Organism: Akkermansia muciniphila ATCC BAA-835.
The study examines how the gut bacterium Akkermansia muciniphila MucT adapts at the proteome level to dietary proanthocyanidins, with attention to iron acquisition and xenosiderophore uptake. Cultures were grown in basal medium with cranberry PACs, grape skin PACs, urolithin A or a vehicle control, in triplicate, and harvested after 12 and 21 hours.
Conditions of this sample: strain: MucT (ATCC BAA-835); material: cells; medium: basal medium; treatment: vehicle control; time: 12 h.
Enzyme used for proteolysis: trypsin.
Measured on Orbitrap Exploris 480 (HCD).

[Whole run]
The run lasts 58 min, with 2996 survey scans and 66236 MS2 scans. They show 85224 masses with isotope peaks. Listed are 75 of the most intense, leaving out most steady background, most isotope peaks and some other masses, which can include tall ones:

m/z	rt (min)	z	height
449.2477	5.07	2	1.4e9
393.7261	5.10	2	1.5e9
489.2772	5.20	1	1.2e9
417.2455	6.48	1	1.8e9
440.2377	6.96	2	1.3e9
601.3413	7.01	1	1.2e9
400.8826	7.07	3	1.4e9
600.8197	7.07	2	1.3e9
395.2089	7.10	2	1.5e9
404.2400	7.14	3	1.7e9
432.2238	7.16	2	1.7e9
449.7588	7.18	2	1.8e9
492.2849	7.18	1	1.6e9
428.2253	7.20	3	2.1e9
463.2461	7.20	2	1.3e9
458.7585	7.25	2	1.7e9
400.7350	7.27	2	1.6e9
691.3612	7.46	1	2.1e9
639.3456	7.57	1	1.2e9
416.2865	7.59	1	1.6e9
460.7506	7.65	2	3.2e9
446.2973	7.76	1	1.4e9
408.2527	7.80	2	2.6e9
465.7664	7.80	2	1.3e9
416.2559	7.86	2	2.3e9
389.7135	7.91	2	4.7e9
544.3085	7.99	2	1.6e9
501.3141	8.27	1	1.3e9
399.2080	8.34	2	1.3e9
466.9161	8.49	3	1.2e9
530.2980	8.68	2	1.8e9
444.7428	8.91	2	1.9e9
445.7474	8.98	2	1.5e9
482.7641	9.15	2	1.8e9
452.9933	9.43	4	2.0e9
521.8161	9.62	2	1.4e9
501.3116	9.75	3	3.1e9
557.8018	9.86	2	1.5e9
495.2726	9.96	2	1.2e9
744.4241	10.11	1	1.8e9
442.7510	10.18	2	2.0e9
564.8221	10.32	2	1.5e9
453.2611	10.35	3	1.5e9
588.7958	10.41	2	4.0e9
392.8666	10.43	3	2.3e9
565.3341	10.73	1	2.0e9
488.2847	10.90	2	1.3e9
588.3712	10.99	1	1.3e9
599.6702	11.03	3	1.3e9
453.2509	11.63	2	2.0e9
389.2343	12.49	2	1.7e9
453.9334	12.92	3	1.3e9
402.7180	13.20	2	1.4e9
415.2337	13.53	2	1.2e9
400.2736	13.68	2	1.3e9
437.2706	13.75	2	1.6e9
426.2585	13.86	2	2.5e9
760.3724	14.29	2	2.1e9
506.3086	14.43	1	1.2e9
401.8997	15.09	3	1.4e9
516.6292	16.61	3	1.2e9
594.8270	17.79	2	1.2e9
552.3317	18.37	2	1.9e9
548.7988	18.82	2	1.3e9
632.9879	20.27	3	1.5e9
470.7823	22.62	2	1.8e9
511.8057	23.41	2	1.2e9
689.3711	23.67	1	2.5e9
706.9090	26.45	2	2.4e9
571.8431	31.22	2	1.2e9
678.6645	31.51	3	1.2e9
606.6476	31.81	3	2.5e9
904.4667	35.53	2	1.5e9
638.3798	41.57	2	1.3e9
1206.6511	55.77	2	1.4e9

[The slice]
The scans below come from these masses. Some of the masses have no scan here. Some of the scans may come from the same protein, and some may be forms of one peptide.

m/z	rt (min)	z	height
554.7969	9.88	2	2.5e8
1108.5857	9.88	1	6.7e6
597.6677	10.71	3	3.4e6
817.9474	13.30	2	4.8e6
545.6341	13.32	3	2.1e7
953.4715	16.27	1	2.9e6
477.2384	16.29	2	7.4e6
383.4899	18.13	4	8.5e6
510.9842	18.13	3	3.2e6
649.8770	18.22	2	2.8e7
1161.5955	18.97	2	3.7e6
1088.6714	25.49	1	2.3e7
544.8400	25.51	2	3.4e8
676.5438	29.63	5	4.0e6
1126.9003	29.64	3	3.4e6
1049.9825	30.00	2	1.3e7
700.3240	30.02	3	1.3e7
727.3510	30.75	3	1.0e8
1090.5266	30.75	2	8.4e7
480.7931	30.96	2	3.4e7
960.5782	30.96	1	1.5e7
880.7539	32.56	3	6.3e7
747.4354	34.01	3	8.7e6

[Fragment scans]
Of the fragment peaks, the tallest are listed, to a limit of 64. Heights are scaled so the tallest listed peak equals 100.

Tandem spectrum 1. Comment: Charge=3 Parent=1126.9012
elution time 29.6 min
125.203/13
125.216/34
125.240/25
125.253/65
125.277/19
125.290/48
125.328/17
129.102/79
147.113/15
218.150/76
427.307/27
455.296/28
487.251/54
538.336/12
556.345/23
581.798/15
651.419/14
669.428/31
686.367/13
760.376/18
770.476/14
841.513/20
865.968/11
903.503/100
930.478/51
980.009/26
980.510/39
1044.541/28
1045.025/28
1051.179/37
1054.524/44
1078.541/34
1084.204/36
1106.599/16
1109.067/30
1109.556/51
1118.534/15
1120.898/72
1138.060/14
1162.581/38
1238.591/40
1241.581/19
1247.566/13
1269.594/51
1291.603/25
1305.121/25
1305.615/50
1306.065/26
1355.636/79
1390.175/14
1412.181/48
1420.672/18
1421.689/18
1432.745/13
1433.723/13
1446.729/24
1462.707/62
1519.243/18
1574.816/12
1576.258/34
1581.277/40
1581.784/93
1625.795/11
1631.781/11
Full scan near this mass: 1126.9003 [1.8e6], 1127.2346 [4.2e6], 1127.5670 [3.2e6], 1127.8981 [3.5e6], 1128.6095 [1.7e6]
Sequences that fit:
- KVNLTITAGPERDTSFEVEEGSDFRIPGDAK (very high, 99%)
Ions assigned: 147.11 = y_1, 218.15 = y_2, 487.25 = y_5, 903.50 = y_8, 1162.58 = y_11, 581.80 = y_11++, 1420.67 = y_13, 760.38 = y_14++, 1269.59 = y_23++, 1305.12 = y_24++, 1355.64 = y_25++, 1412.18 = y_26++, 1462.71 = y_27++, 1519.24 = y_28++, 1576.26 = y_29++, 1051.18 = y_29+++, 1625.80 = y_30++, 1084.20 = y_30+++, 455.30 = b_4, 556.35 = b_5, 669.43 = b_6, 770.48 = b_7, 841.51 = b_8, 865.97 = b_16++, 930.48 = b_17++, 980.01 = b_18++, 1044.54 = b_19++, 1109.07 = b_20++, 1238.59 = b_23++, 1390.18 = b_25++, 1446.73 = b_26++, 1581.28 = b_29++, 129.10 = y_1-H2O, 1631.78 = y_15-NH3, 538.34 = b_5-H2O, 651.42 = b_6-H2O, 1120.90 = prec-H2O+++, 980.51 = b_18++ isotope, 1305.62 = y_24++ isotope, 1581.78 = b_29++ isotope

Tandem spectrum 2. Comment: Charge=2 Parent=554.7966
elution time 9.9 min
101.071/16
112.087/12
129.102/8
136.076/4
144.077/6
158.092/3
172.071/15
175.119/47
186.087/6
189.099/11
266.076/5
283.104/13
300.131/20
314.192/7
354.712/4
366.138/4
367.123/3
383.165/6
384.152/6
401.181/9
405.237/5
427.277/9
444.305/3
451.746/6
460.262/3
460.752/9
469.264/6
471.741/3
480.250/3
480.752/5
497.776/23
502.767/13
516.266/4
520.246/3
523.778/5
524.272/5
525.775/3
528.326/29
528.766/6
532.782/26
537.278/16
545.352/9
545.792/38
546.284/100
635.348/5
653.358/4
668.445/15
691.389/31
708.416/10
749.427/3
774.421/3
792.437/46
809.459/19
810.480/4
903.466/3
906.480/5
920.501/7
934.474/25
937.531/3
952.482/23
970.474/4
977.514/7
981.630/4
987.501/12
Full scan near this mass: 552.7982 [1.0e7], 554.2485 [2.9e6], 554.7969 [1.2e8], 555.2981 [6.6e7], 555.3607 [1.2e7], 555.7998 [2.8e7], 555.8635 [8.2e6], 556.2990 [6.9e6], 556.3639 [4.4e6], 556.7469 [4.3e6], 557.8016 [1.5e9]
Sequences that fit:
- NGQTYTIRR (very high, 99%)
Ions assigned: 175.12 = y_1, 444.31 = y_3, 545.35 = y_4, 708.42 = y_5, 354.71 = y_5++, 809.46 = y_6, 405.24 = y_6++, 937.53 = y_7, 469.26 = y_7++, 497.78 = y_8++, 172.07 = b_2, 300.13 = b_3, 401.18 = b_4, 934.47 = b_8, 158.09 = y_1-NH3, 314.19 = y_2-NH3, 427.28 = y_3-NH3, 528.33 = y_4-NH3, 691.39 = y_5-NH3, 792.44 = y_6-NH3, 920.50 = y_7-NH3, 460.26 = y_7-H2O++, 460.75 = y_7-NH3++, 977.51 = y_8-NH3, 283.10 = b_3-NH3, 383.17 = b_4-H2O, 384.15 = b_4-NH3, 144.08 = a_2, 906.48 = a_8, 545.79 = prec-H2O++, 546.28 = prec-NH3++, 186.09 = int GQ, 101.07 = immonium Q, 112.09 = immonium R-NH3, 136.08 = immonium Y

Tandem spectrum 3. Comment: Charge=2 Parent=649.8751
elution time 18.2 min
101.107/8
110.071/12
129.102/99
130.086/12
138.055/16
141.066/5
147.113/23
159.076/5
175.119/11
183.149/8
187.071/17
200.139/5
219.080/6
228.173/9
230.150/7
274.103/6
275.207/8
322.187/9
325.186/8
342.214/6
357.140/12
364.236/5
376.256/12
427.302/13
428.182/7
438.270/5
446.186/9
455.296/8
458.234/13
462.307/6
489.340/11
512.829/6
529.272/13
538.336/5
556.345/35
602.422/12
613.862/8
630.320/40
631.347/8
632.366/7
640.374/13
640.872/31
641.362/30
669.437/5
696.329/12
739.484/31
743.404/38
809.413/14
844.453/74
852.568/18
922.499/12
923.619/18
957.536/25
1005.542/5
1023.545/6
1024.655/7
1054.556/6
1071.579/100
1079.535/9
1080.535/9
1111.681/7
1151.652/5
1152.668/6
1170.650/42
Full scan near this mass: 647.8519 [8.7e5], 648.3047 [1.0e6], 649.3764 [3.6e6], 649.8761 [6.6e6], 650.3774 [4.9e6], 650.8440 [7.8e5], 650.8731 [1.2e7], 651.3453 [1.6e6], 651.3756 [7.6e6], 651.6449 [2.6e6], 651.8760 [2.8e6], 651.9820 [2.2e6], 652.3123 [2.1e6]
Sequences that fit:
- KVNLTITAGPER (very high, 99%)
Ions assigned: 175.12 = y_1, 458.23 = y_4, 529.27 = y_5, 630.32 = y_6, 743.40 = y_7, 844.45 = y_8, 957.54 = y_9, 1071.58 = y_10, 1170.65 = y_11, 228.17 = b_2, 342.21 = b_3, 455.30 = b_4, 556.35 = b_5, 1054.56 = y_10-NH3, 325.19 = b_3-NH3, 438.27 = b_4-NH3, 538.34 = b_5-H2O, 101.11 = a_1, 427.30 = a_4, 640.87 = prec-H2O++, 641.36 = prec-NH3++
Likely also present: ADSTALHLLTKK (2+, m/z 649.38): 147.11 = y_1, 187.07 = b_2, 274.10 = b_3, 275.21 = y_2, 376.26 = y_3, 446.19 = b_5, 489.34 = y_4, 602.42 = y_5, 696.33 = b_7, 739.48 = y_6, 809.41 = b_8, 852.57 = y_7, 922.50 = b_9, 1023.55 = b_10, 1024.66 = y_9, 1111.68 = y_10

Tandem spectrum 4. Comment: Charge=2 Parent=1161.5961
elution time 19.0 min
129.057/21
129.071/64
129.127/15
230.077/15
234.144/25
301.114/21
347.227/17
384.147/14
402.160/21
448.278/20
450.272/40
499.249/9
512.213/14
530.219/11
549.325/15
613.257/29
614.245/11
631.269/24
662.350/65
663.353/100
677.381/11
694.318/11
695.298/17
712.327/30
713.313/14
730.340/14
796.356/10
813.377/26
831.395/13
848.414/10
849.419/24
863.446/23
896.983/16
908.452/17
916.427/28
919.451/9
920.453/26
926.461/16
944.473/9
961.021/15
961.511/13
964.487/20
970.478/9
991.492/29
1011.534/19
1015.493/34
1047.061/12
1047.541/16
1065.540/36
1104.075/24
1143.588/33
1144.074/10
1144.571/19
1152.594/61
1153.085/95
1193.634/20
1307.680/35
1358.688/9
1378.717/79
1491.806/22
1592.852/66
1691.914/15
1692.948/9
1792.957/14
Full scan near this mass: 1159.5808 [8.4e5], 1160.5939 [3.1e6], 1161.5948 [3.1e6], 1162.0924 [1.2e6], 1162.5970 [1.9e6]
Sequences that fit:
- DNATQTVTIANKTTGEQTTLSK (very high, 99%)
Ions assigned: 234.14 = y_2, 347.23 = y_3, 448.28 = y_4, 549.33 = y_5, 677.38 = y_6, 863.45 = y_8, 964.49 = y_9, 1065.54 = y_10, 1193.63 = y_11, 1307.68 = y_12, 1378.72 = y_13, 1491.81 = y_14, 1592.85 = y_15, 1691.91 = y_16, 1792.96 = y_17, 896.98 = y_17++, 961.02 = y_18++, 1011.53 = y_19++, 1047.06 = y_20++, 1104.08 = y_21++, 230.08 = b_2, 301.11 = b_3, 402.16 = b_4, 530.22 = b_5, 631.27 = b_6, 730.34 = b_7, 831.40 = b_8, 944.47 = b_9, 1015.49 = b_10, 1358.69 = b_13, 1047.54 = y_10-H2O, 384.15 = b_4-H2O, 512.21 = b_5-H2O, 613.26 = b_6-H2O, 614.25 = b_6-NH3, 712.33 = b_7-H2O, 713.31 = b_7-NH3, 813.38 = b_8-H2O, 926.46 = b_9-H2O, 1152.59 = prec-H2O++, 1153.09 = prec-NH3++

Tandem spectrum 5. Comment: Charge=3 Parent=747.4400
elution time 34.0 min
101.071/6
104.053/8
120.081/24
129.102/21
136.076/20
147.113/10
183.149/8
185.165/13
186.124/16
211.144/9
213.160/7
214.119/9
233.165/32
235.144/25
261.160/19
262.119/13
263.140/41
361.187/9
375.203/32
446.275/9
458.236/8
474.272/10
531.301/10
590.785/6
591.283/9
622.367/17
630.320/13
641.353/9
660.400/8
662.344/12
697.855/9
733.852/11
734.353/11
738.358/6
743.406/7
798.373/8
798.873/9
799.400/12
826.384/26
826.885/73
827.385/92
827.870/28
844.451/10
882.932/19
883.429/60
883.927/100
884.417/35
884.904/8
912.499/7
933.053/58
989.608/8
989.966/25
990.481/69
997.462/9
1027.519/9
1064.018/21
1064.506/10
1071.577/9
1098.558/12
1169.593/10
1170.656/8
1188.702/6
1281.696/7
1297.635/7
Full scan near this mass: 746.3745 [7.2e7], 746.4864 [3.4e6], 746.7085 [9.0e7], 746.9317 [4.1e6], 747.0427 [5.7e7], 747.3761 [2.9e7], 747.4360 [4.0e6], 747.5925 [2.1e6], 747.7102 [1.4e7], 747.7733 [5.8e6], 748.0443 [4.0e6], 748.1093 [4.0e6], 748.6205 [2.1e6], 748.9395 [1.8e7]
Against scan 3, this peptide measures about 941.56 Da heavier. The peaks in common include scan 3's y_4, y_6, y_7, y_8, y_10 and y_11.
Sequences that fit:
- YVIPIIDKKVNLTITAGPER (high, 90%)
Ions assigned: 458.24 = y_4, 630.32 = y_6, 743.41 = y_7, 844.45 = y_8, 1071.58 = y_10, 1170.66 = y_11, 933.05 = y_17++, 622.37 = y_17+++, 263.14 = b_2, 1281.70 = y_12-NH3, 641.35 = y_12-NH3++, 235.14 = a_2, 136.08 = immonium Y

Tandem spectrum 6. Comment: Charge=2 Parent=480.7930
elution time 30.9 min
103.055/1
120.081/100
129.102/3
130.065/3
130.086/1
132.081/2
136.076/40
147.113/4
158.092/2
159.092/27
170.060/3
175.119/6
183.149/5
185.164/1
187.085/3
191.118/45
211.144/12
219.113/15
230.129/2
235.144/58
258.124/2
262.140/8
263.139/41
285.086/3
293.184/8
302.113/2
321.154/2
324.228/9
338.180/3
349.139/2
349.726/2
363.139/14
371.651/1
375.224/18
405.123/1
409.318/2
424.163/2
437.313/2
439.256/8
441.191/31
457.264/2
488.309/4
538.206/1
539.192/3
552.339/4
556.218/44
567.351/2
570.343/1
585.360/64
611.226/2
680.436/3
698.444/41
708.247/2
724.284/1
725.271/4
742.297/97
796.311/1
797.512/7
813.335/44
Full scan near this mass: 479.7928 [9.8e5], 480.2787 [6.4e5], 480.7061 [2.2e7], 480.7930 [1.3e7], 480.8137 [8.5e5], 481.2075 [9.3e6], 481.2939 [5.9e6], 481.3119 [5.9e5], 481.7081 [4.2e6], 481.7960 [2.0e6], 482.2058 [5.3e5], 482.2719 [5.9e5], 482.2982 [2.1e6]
Sequences that fit:
- YVIPIIDK (very high, 99%)
Ions assigned: 147.11 = y_1, 262.14 = y_2, 375.22 = y_3, 488.31 = y_4, 585.36 = y_5, 293.18 = y_5++, 698.44 = y_6, 349.73 = y_6++, 797.51 = y_7, 263.14 = b_2, 129.10 = y_1-H2O, 130.09 = y_1-NH3, 567.35 = y_5-H2O, 680.44 = y_6-H2O, 235.14 = a_2, 324.23 = int IPI, 437.31 = int IPII, 439.26 = int PIID, 136.08 = immonium Y
Likely also present: FAWDCYR (2+, m/z 480.71): 175.12 = y_1, 219.11 = b_2, 338.18 = y_2, 441.19 = y_3, 556.22 = y_4, 742.30 = y_5, 813.34 = y_6

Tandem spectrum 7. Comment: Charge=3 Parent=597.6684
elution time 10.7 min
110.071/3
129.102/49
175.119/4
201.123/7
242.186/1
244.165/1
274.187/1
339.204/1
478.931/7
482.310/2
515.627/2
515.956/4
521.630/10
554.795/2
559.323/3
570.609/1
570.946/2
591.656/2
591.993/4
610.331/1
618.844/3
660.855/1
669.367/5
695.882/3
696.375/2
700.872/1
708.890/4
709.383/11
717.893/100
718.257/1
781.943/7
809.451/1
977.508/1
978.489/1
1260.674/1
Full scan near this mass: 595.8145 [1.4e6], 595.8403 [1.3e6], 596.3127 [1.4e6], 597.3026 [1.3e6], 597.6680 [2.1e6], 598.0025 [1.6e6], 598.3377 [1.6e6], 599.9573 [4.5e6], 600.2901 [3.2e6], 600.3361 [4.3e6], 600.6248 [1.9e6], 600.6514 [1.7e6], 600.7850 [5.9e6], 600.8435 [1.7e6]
Sequences that fit:
- DLKPTKNGQTYTIRR (very high, 99%)
Ions assigned: 175.12 = y_1, 554.80 = y_9++, 618.84 = y_10++, 669.37 = y_11++, 717.89 = y_12++, 478.93 = y_12+++, 781.94 = y_13++, 521.63 = y_13+++, 559.32 = y_14+++, 977.51 = y_8-NH3, 610.33 = y_10-NH3++, 660.86 = y_11-NH3++, 708.89 = y_12-H2O++, 709.38 = y_12-NH3++, 339.20 = b_3-H2O, 201.12 = a_2, 591.99 = prec-NH3+++, 242.19 = int LK

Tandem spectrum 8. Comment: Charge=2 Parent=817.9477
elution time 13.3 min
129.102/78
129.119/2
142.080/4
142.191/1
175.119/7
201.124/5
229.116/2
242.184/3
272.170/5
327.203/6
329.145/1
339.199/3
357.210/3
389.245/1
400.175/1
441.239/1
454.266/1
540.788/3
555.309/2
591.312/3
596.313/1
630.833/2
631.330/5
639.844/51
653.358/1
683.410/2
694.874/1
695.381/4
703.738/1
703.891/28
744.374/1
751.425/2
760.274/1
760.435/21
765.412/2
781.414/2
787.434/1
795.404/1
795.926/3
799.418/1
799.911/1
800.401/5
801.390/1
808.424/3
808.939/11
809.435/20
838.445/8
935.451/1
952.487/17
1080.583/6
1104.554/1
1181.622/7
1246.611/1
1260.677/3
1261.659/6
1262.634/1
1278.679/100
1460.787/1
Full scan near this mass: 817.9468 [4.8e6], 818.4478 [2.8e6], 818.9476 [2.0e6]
Relative to scan 7, the neutral mass is about 156.10 Da lighter. The peaks in common include scan 7's y_1. Shifted by that mass, divided by the ion's charge: that scan's y_10++ to 540.79 (y_9++ here), y_11++ to 591.31 (y_10++ here), y_12++ to 639.84 (y_11++ here), y_13++ to 703.89 (y_12++ here).
Sequences that fit:
- DLKPTKNGQTYTIR (very high, 99%)
Ions assigned: 175.12 = y_1, 389.25 = y_3, 653.36 = y_5, 781.41 = y_6, 838.45 = y_7, 952.49 = y_8, 1080.58 = y_9, 540.79 = y_9++, 1181.62 = y_10, 591.31 = y_10++, 1278.68 = y_11, 639.84 = y_11++, 703.89 = y_12++, 760.44 = y_13++, 229.12 = b_2, 357.21 = b_3, 454.27 = b_4, 555.31 = b_5, 683.41 = b_6, 1460.79 = b_13, 935.45 = y_8-NH3, 1260.68 = y_11-H2O, 1261.66 = y_11-NH3, 630.83 = y_11-H2O++, 631.33 = y_11-NH3++, 694.87 = y_12-H2O++, 695.38 = y_12-NH3++, 751.43 = y_13-H2O++, 339.20 = b_3-H2O, 201.12 = a_2, 808.94 = prec-H2O++, 809.44 = prec-NH3++, 242.18 = int LK, 327.20 = int KPT

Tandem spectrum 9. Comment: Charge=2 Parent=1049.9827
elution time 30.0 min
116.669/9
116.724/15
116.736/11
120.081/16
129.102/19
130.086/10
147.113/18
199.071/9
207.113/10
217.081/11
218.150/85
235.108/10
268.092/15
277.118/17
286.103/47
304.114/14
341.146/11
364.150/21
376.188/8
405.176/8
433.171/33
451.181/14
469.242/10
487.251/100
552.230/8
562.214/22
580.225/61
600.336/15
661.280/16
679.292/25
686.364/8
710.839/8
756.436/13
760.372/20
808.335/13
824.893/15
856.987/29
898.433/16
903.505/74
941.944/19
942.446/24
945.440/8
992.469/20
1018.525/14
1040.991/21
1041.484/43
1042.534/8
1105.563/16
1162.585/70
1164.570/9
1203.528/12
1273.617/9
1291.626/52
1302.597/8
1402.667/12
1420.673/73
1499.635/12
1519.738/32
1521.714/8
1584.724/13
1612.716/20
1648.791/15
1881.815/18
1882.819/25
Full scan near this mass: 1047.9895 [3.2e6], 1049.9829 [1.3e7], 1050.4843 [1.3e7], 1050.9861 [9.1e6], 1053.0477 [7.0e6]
Compared with scan 1, the neutral mass is about 1279.73 Da lighter. The peaks in common include scan 1's y_1, y_2, y_5, y_8, y_11, y_13 and y_14++.
Sequences that fit:
- DTSFEVEEGSDFRIPGDAK (very high, 99%)
Ions assigned: 147.11 = y_1, 218.15 = y_2, 487.25 = y_5, 600.34 = y_6, 756.44 = y_7, 903.51 = y_8, 1018.53 = y_9, 1105.56 = y_10, 1162.59 = y_11, 1291.63 = y_12, 1420.67 = y_13, 710.84 = y_13++, 1519.74 = y_14, 760.37 = y_14++, 1648.79 = y_15, 824.89 = y_15++, 898.43 = y_16++, 941.94 = y_17++, 992.47 = y_18++, 217.08 = b_2, 304.11 = b_3, 451.18 = b_4, 580.23 = b_5, 679.29 = b_6, 808.34 = b_7, 1499.64 = b_13, 1612.72 = b_14, 1881.82 = b_17, 129.10 = y_1-H2O, 130.09 = y_1-NH3, 469.24 = y_5-H2O, 1273.62 = y_12-H2O, 1402.67 = y_13-H2O, 199.07 = b_2-H2O, 286.10 = b_3-H2O, 433.17 = b_4-H2O, 562.21 = b_5-H2O, 661.28 = b_6-H2O, 552.23 = a_5, 1584.72 = a_14, 207.11 = int SF-CO, 235.11 = int SF, 277.12 = int FE, 341.15 = int PGDA, 364.15 = int SFE, 376.19 = int FEV, 120.08 = immonium F, 942.45 = y_17++ isotope, 1882.82 = b_17 isotope

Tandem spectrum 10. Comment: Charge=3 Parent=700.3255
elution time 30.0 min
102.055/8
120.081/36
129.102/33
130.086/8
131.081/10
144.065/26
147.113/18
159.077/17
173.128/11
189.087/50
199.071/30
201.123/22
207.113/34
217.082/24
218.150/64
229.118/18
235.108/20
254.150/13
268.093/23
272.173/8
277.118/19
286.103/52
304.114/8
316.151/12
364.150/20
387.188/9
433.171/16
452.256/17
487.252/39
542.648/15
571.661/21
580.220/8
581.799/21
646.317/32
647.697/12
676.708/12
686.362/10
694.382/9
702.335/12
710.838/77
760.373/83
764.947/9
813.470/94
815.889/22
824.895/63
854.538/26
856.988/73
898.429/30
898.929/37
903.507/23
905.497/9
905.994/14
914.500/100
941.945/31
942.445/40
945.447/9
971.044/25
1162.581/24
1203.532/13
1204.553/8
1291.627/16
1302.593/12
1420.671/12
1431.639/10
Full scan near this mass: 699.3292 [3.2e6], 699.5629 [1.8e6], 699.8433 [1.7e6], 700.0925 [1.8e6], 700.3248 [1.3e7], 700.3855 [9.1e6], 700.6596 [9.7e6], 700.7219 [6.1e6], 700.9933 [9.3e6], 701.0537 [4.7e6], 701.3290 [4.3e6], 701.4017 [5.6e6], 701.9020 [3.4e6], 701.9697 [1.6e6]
The same neutral mass as scan 9, at another charge and at about the same time. The peaks in common include that scan's y_11, y_12, y_13, y_13++, y_14++, y_15++, y_16++ and y_17++.
Sequences that fit:
- DTSFEVEEGSDFRIPGDAK (very high, 99%)
Ions assigned: 147.11 = y_1, 218.15 = y_2, 487.25 = y_5, 903.51 = y_8, 452.26 = y_8++, 1162.58 = y_11, 581.80 = y_11++, 1291.63 = y_12, 646.32 = y_12++, 1420.67 = y_13, 710.84 = y_13++, 760.37 = y_14++, 824.90 = y_15++, 898.43 = y_16++, 941.95 = y_17++, 217.08 = b_2, 304.11 = b_3, 580.22 = b_5, 129.10 = y_1-H2O, 130.09 = y_1-NH3, 201.12 = y_2-NH3, 316.15 = y_3-NH3, 815.89 = y_15-H2O++, 199.07 = b_2-H2O, 286.10 = b_3-H2O, 433.17 = b_4-H2O, 189.09 = a_2, 207.11 = int SF-CO, 229.12 = int EV, 235.11 = int SF, 277.12 = int FE, 364.15 = int SFE, 102.06 = immonium E, 120.08 = immonium F, 898.93 = y_16++ isotope, 942.45 = y_17++ isotope

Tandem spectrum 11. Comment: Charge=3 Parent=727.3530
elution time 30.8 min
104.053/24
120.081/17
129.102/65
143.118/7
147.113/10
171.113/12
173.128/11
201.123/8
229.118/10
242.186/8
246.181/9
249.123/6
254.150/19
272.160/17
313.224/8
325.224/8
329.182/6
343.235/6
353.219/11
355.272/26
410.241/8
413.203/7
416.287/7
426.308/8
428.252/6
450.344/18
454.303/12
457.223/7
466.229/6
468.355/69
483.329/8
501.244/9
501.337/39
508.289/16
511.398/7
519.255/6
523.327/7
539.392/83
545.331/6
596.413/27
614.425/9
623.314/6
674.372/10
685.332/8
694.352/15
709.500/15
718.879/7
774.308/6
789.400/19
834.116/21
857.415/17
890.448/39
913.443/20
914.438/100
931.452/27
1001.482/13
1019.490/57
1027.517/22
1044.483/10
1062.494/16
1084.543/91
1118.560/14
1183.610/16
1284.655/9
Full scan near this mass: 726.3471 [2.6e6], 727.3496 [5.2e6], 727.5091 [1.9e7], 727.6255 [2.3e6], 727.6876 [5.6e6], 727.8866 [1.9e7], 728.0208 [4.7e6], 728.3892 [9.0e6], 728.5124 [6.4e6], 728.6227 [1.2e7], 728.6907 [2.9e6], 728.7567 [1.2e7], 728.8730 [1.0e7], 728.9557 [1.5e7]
Sequences that fit:
- EFKNPSLDMVETDEEAVVK (very high, 99%)
Ions assigned: 147.11 = y_1, 246.18 = y_2, 173.13 = y_3++, 416.29 = y_4, 545.33 = y_5, 674.37 = y_6, 789.40 = y_7, 890.45 = y_8, 1019.49 = y_9, 1118.56 = y_10, 519.26 = b_4, 931.45 = b_8, 466.23 = b_8++, 1062.49 = b_9, 129.10 = y_1-H2O, 1001.48 = y_9-H2O, 501.24 = b_4-H2O, 685.33 = b_6-H2O, 913.44 = b_8-H2O, 457.22 = b_8-H2O++, 1044.48 = b_9-H2O, 249.12 = a_2, 413.20 = int PSLD, 104.05 = immonium M, 120.08 = immonium F
Likely also present: VATVGIGYADGYLR (2+, m/z 727.89): 171.11 = b_2, 272.16 = b_3, 428.25 = b_5, 508.29 = y_4, 623.31 = y_5, 694.35 = y_6, 857.42 = y_7, 914.44 = y_8, 1027.52 = y_9, 1084.54 = y_10, 1183.61 = y_11, 1284.66 = y_12

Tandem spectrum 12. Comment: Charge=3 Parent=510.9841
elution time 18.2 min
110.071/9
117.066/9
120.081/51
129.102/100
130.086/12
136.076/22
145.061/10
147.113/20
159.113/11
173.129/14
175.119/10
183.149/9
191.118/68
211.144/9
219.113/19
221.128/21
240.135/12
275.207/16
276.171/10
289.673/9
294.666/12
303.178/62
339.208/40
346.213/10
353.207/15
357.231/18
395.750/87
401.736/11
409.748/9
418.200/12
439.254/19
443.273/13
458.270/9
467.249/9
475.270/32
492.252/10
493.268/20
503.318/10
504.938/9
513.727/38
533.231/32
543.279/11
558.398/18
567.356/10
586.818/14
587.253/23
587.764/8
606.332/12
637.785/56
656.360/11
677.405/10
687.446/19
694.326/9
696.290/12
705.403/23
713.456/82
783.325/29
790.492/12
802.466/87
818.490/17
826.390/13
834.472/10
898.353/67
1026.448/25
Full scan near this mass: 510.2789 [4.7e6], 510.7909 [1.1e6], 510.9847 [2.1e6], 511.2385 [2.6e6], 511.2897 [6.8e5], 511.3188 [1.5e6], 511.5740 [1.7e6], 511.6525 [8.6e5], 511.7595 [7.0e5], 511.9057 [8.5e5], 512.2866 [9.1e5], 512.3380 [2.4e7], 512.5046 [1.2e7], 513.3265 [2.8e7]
Sequences that fit:
- RGTKYVIPIIDKK (very high, 99%)
Ions assigned: 147.11 = y_1, 275.21 = y_2, 503.32 = y_4, 713.46 = y_6, 357.23 = y_6++, 443.27 = b_4, 606.33 = b_5, 705.40 = b_6, 353.21 = b_6++, 818.49 = b_7, 409.75 = b_7++, 458.27 = b_8++, 129.10 = y_1-H2O, 130.09 = y_1-NH3, 294.67 = b_5-H2O++, 677.41 = a_6, 790.49 = a_7, 136.08 = immonium Y
Likely also present: GSITFKDSYDDQR (3+, m/z 511.24): 145.06 = b_2, 175.12 = y_1, 303.18 = y_2, 533.23 = y_4, 696.29 = y_5, 783.33 = y_6, 898.35 = y_7, 1026.45 = y_8

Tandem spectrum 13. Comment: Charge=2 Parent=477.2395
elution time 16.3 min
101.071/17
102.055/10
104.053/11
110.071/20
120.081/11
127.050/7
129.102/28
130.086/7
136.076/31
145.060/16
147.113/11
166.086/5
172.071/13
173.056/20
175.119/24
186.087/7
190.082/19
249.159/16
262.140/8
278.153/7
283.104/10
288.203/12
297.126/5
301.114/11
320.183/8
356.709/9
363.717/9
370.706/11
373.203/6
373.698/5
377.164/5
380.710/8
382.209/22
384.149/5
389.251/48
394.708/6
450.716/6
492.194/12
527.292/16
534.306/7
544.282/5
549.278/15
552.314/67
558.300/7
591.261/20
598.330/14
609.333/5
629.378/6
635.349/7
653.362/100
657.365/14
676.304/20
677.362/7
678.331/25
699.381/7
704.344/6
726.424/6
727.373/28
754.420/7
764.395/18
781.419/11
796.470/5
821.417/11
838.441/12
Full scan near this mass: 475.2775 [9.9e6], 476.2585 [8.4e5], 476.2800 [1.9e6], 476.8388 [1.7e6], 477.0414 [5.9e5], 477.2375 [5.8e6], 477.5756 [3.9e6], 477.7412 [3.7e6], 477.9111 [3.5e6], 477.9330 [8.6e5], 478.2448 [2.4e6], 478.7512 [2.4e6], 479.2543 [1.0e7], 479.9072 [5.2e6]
Against scan 8, this peptide measures about 681.42 Da lighter. Recurring here: that scan's y_1, y_3, y_5, y_6 and y_7.
Sequences that fit:
- N[+0.9840]GQTYTIR (very high, 99%)
Ions assigned: 175.12 = y_1, 288.20 = y_2, 389.25 = y_3, 552.31 = y_4, 653.36 = y_5, 781.42 = y_6, 838.44 = y_7, 173.06 = b_2, 301.11 = b_3, 534.31 = y_4-H2O, 635.35 = y_5-H2O, 764.40 = y_6-NH3, 382.21 = y_6-H2O++, 821.42 = y_7-NH3, 283.10 = b_3-H2O, 384.15 = b_4-H2O, 145.06 = a_2, 186.09 = int GQ, 101.07 = immonium Q, 136.08 = immonium Y

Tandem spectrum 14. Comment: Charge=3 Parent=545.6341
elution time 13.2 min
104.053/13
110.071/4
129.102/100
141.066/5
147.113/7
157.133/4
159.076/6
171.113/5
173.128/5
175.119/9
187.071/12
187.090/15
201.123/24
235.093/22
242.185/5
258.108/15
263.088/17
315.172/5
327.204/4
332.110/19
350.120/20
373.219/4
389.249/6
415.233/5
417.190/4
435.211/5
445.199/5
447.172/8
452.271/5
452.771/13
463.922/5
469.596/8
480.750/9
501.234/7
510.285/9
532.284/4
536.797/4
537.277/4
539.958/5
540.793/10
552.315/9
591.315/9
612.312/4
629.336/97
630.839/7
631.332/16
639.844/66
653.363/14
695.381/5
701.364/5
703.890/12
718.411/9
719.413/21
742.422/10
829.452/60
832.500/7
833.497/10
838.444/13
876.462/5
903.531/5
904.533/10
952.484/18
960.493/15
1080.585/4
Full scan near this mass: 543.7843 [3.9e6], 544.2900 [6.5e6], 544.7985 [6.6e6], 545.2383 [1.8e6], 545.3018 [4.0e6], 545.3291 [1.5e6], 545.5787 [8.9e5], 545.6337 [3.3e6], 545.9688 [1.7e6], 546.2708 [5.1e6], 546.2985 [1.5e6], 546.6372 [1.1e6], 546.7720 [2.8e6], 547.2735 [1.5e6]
The same neutral mass as scan 8, at another charge and at about the same time. Recurring here: scan 8's y_5, y_7, y_8, y_9, y_9++, y_10++, y_11++ and y_12++.
Sequences that fit:
- DLKPTKNGQTYTIR (very high, 99%)
Ions assigned: 175.12 = y_1, 389.25 = y_3, 552.32 = y_4, 653.36 = y_5, 838.44 = y_7, 952.48 = y_8, 1080.59 = y_9, 540.79 = y_9++, 591.32 = y_10++, 639.84 = y_11++, 703.89 = y_12++, 469.60 = y_12+++, 532.28 = y_9-NH3++, 630.84 = y_11-H2O++, 631.33 = y_11-NH3++, 695.38 = y_12-NH3++, 201.12 = a_2, 539.96 = prec-NH3+++, 327.20 = int KPT
Likely also present: MMSIPNRDK (2+, m/z 546.27): 147.11 = y_1, 263.09 = b_2, 350.12 = b_3, 629.34 = y_5, 742.42 = y_6, 829.45 = y_7, 960.49 = y_8

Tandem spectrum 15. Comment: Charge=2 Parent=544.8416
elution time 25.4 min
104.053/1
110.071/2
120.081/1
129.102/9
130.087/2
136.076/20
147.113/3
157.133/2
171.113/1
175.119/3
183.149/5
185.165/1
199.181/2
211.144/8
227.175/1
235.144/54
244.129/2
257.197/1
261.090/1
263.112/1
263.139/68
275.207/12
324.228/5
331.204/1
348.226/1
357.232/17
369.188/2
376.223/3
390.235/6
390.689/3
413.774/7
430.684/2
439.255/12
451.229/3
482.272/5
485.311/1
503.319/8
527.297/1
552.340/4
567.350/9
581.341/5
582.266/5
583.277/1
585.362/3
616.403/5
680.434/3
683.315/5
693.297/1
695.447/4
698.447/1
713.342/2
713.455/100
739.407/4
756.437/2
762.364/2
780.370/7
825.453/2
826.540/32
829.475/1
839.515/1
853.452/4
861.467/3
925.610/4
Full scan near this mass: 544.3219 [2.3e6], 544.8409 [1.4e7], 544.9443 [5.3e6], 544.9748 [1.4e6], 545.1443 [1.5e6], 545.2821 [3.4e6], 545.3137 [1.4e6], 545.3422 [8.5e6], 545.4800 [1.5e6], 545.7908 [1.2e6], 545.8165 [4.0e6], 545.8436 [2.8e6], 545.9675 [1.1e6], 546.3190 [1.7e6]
Against scan 6, this peptide measures about 128.10 Da heavier. Shared peaks include scan 6's b_2 and y_1. Moved by the same mass, divided by the ion's charge: that scan's y_2 to 390.24 (y_3 here), y_3 to 503.32 (y_4 here), y_4 to 616.40 (y_5 here), y_5 to 713.46 (y_6 here), y_5++ to 357.23 (y_6++ here).
Sequences that fit:
- YVIPIIDKK (very high, 99%)
Ions assigned: 147.11 = y_1, 275.21 = y_2, 390.24 = y_3, 503.32 = y_4, 616.40 = y_5, 713.46 = y_6, 357.23 = y_6++, 826.54 = y_7, 413.77 = y_7++, 925.61 = y_8, 263.14 = b_2, 376.22 = b_3, 129.10 = y_1-H2O, 130.09 = y_1-NH3, 257.20 = y_2-H2O, 485.31 = y_4-H2O, 695.45 = y_6-H2O, 235.14 = a_2, 348.23 = a_3, 183.15 = int IP-CO, 199.18 = int II-CO, 211.14 = int IP, 227.18 = int II, 244.13 = int DK, 324.23 = int IPI, 439.26 = int PIID, 567.35 = int PIIDK, 136.08 = immonium Y
Likely also present: RPDLVTGNPTMFER (3+, m/z 544.94): 175.12 = y_1, 369.19 = b_3, 451.23 = y_3, 482.27 = b_4, 581.34 = b_5, 683.32 = y_5, 739.41 = b_7, 780.37 = y_6, 853.45 = b_8

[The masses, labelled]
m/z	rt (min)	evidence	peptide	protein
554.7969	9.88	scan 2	NGQTYTIRR	Uncharacterized protein (B2UR40)
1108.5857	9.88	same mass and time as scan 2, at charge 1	NGQTYTIRR	Uncharacterized protein (B2UR40)
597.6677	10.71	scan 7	DLKPTKNGQTYTIRR	Uncharacterized protein (B2UR40)
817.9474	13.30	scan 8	DLKPTKNGQTYTIR	Uncharacterized protein (B2UR40)
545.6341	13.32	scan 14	DLKPTKNGQTYTIR	Uncharacterized protein (B2UR40)
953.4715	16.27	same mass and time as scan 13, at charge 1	N[+0.9840]GQTYTIR	Uncharacterized protein (B2UR40)
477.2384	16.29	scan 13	N[+0.9840]GQTYTIR	Uncharacterized protein (B2UR40)
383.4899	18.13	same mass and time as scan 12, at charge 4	RGTKYVIPIIDKK	Uncharacterized protein (B2UR40)
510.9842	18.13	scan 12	RGTKYVIPIIDKK	Uncharacterized protein (B2UR40)
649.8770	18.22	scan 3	KVNLTITAGPER	Uncharacterized protein (B2UR40)
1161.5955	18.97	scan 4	DNATQTVTIANKTTGEQTTLSK	Uncharacterized protein (B2UR40)
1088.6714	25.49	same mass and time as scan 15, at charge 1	YVIPIIDKK	Uncharacterized protein (B2UR40)
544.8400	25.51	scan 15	YVIPIIDKK	Uncharacterized protein (B2UR40)
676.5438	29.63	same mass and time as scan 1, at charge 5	KVNLTITAGPERDTSFEVEEGSDFRIPGDAK	Uncharacterized protein (B2UR40)
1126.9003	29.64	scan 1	KVNLTITAGPERDTSFEVEEGSDFRIPGDAK	Uncharacterized protein (B2UR40)
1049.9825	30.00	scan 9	DTSFEVEEGSDFRIPGDAK	Uncharacterized protein (B2UR40)
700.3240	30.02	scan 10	DTSFEVEEGSDFRIPGDAK	Uncharacterized protein (B2UR40)
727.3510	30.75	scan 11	EFKNPSLDMVETDEEAVVK	Uncharacterized protein (B2UR40)
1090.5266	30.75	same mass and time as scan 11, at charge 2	EFKNPSLDMVETDEEAVVK	Uncharacterized protein (B2UR40)
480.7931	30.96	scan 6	YVIPIIDK	Uncharacterized protein (B2UR40)
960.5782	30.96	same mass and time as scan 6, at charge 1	YVIPIIDK	Uncharacterized protein (B2UR40)
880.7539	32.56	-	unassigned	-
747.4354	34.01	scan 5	YVIPIIDKKVNLTITAGPER	Uncharacterized protein (B2UR40)

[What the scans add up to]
- Scans 1, 2, 3, 4, 5, 6, 7, 8, 9, 10, 11, 12, 13, 14 and 15: 13 peptides of Uncharacterized protein (Amuc_1099, B2UR40). These scans cover residues 230-305 and 314-335 of its 337 residues.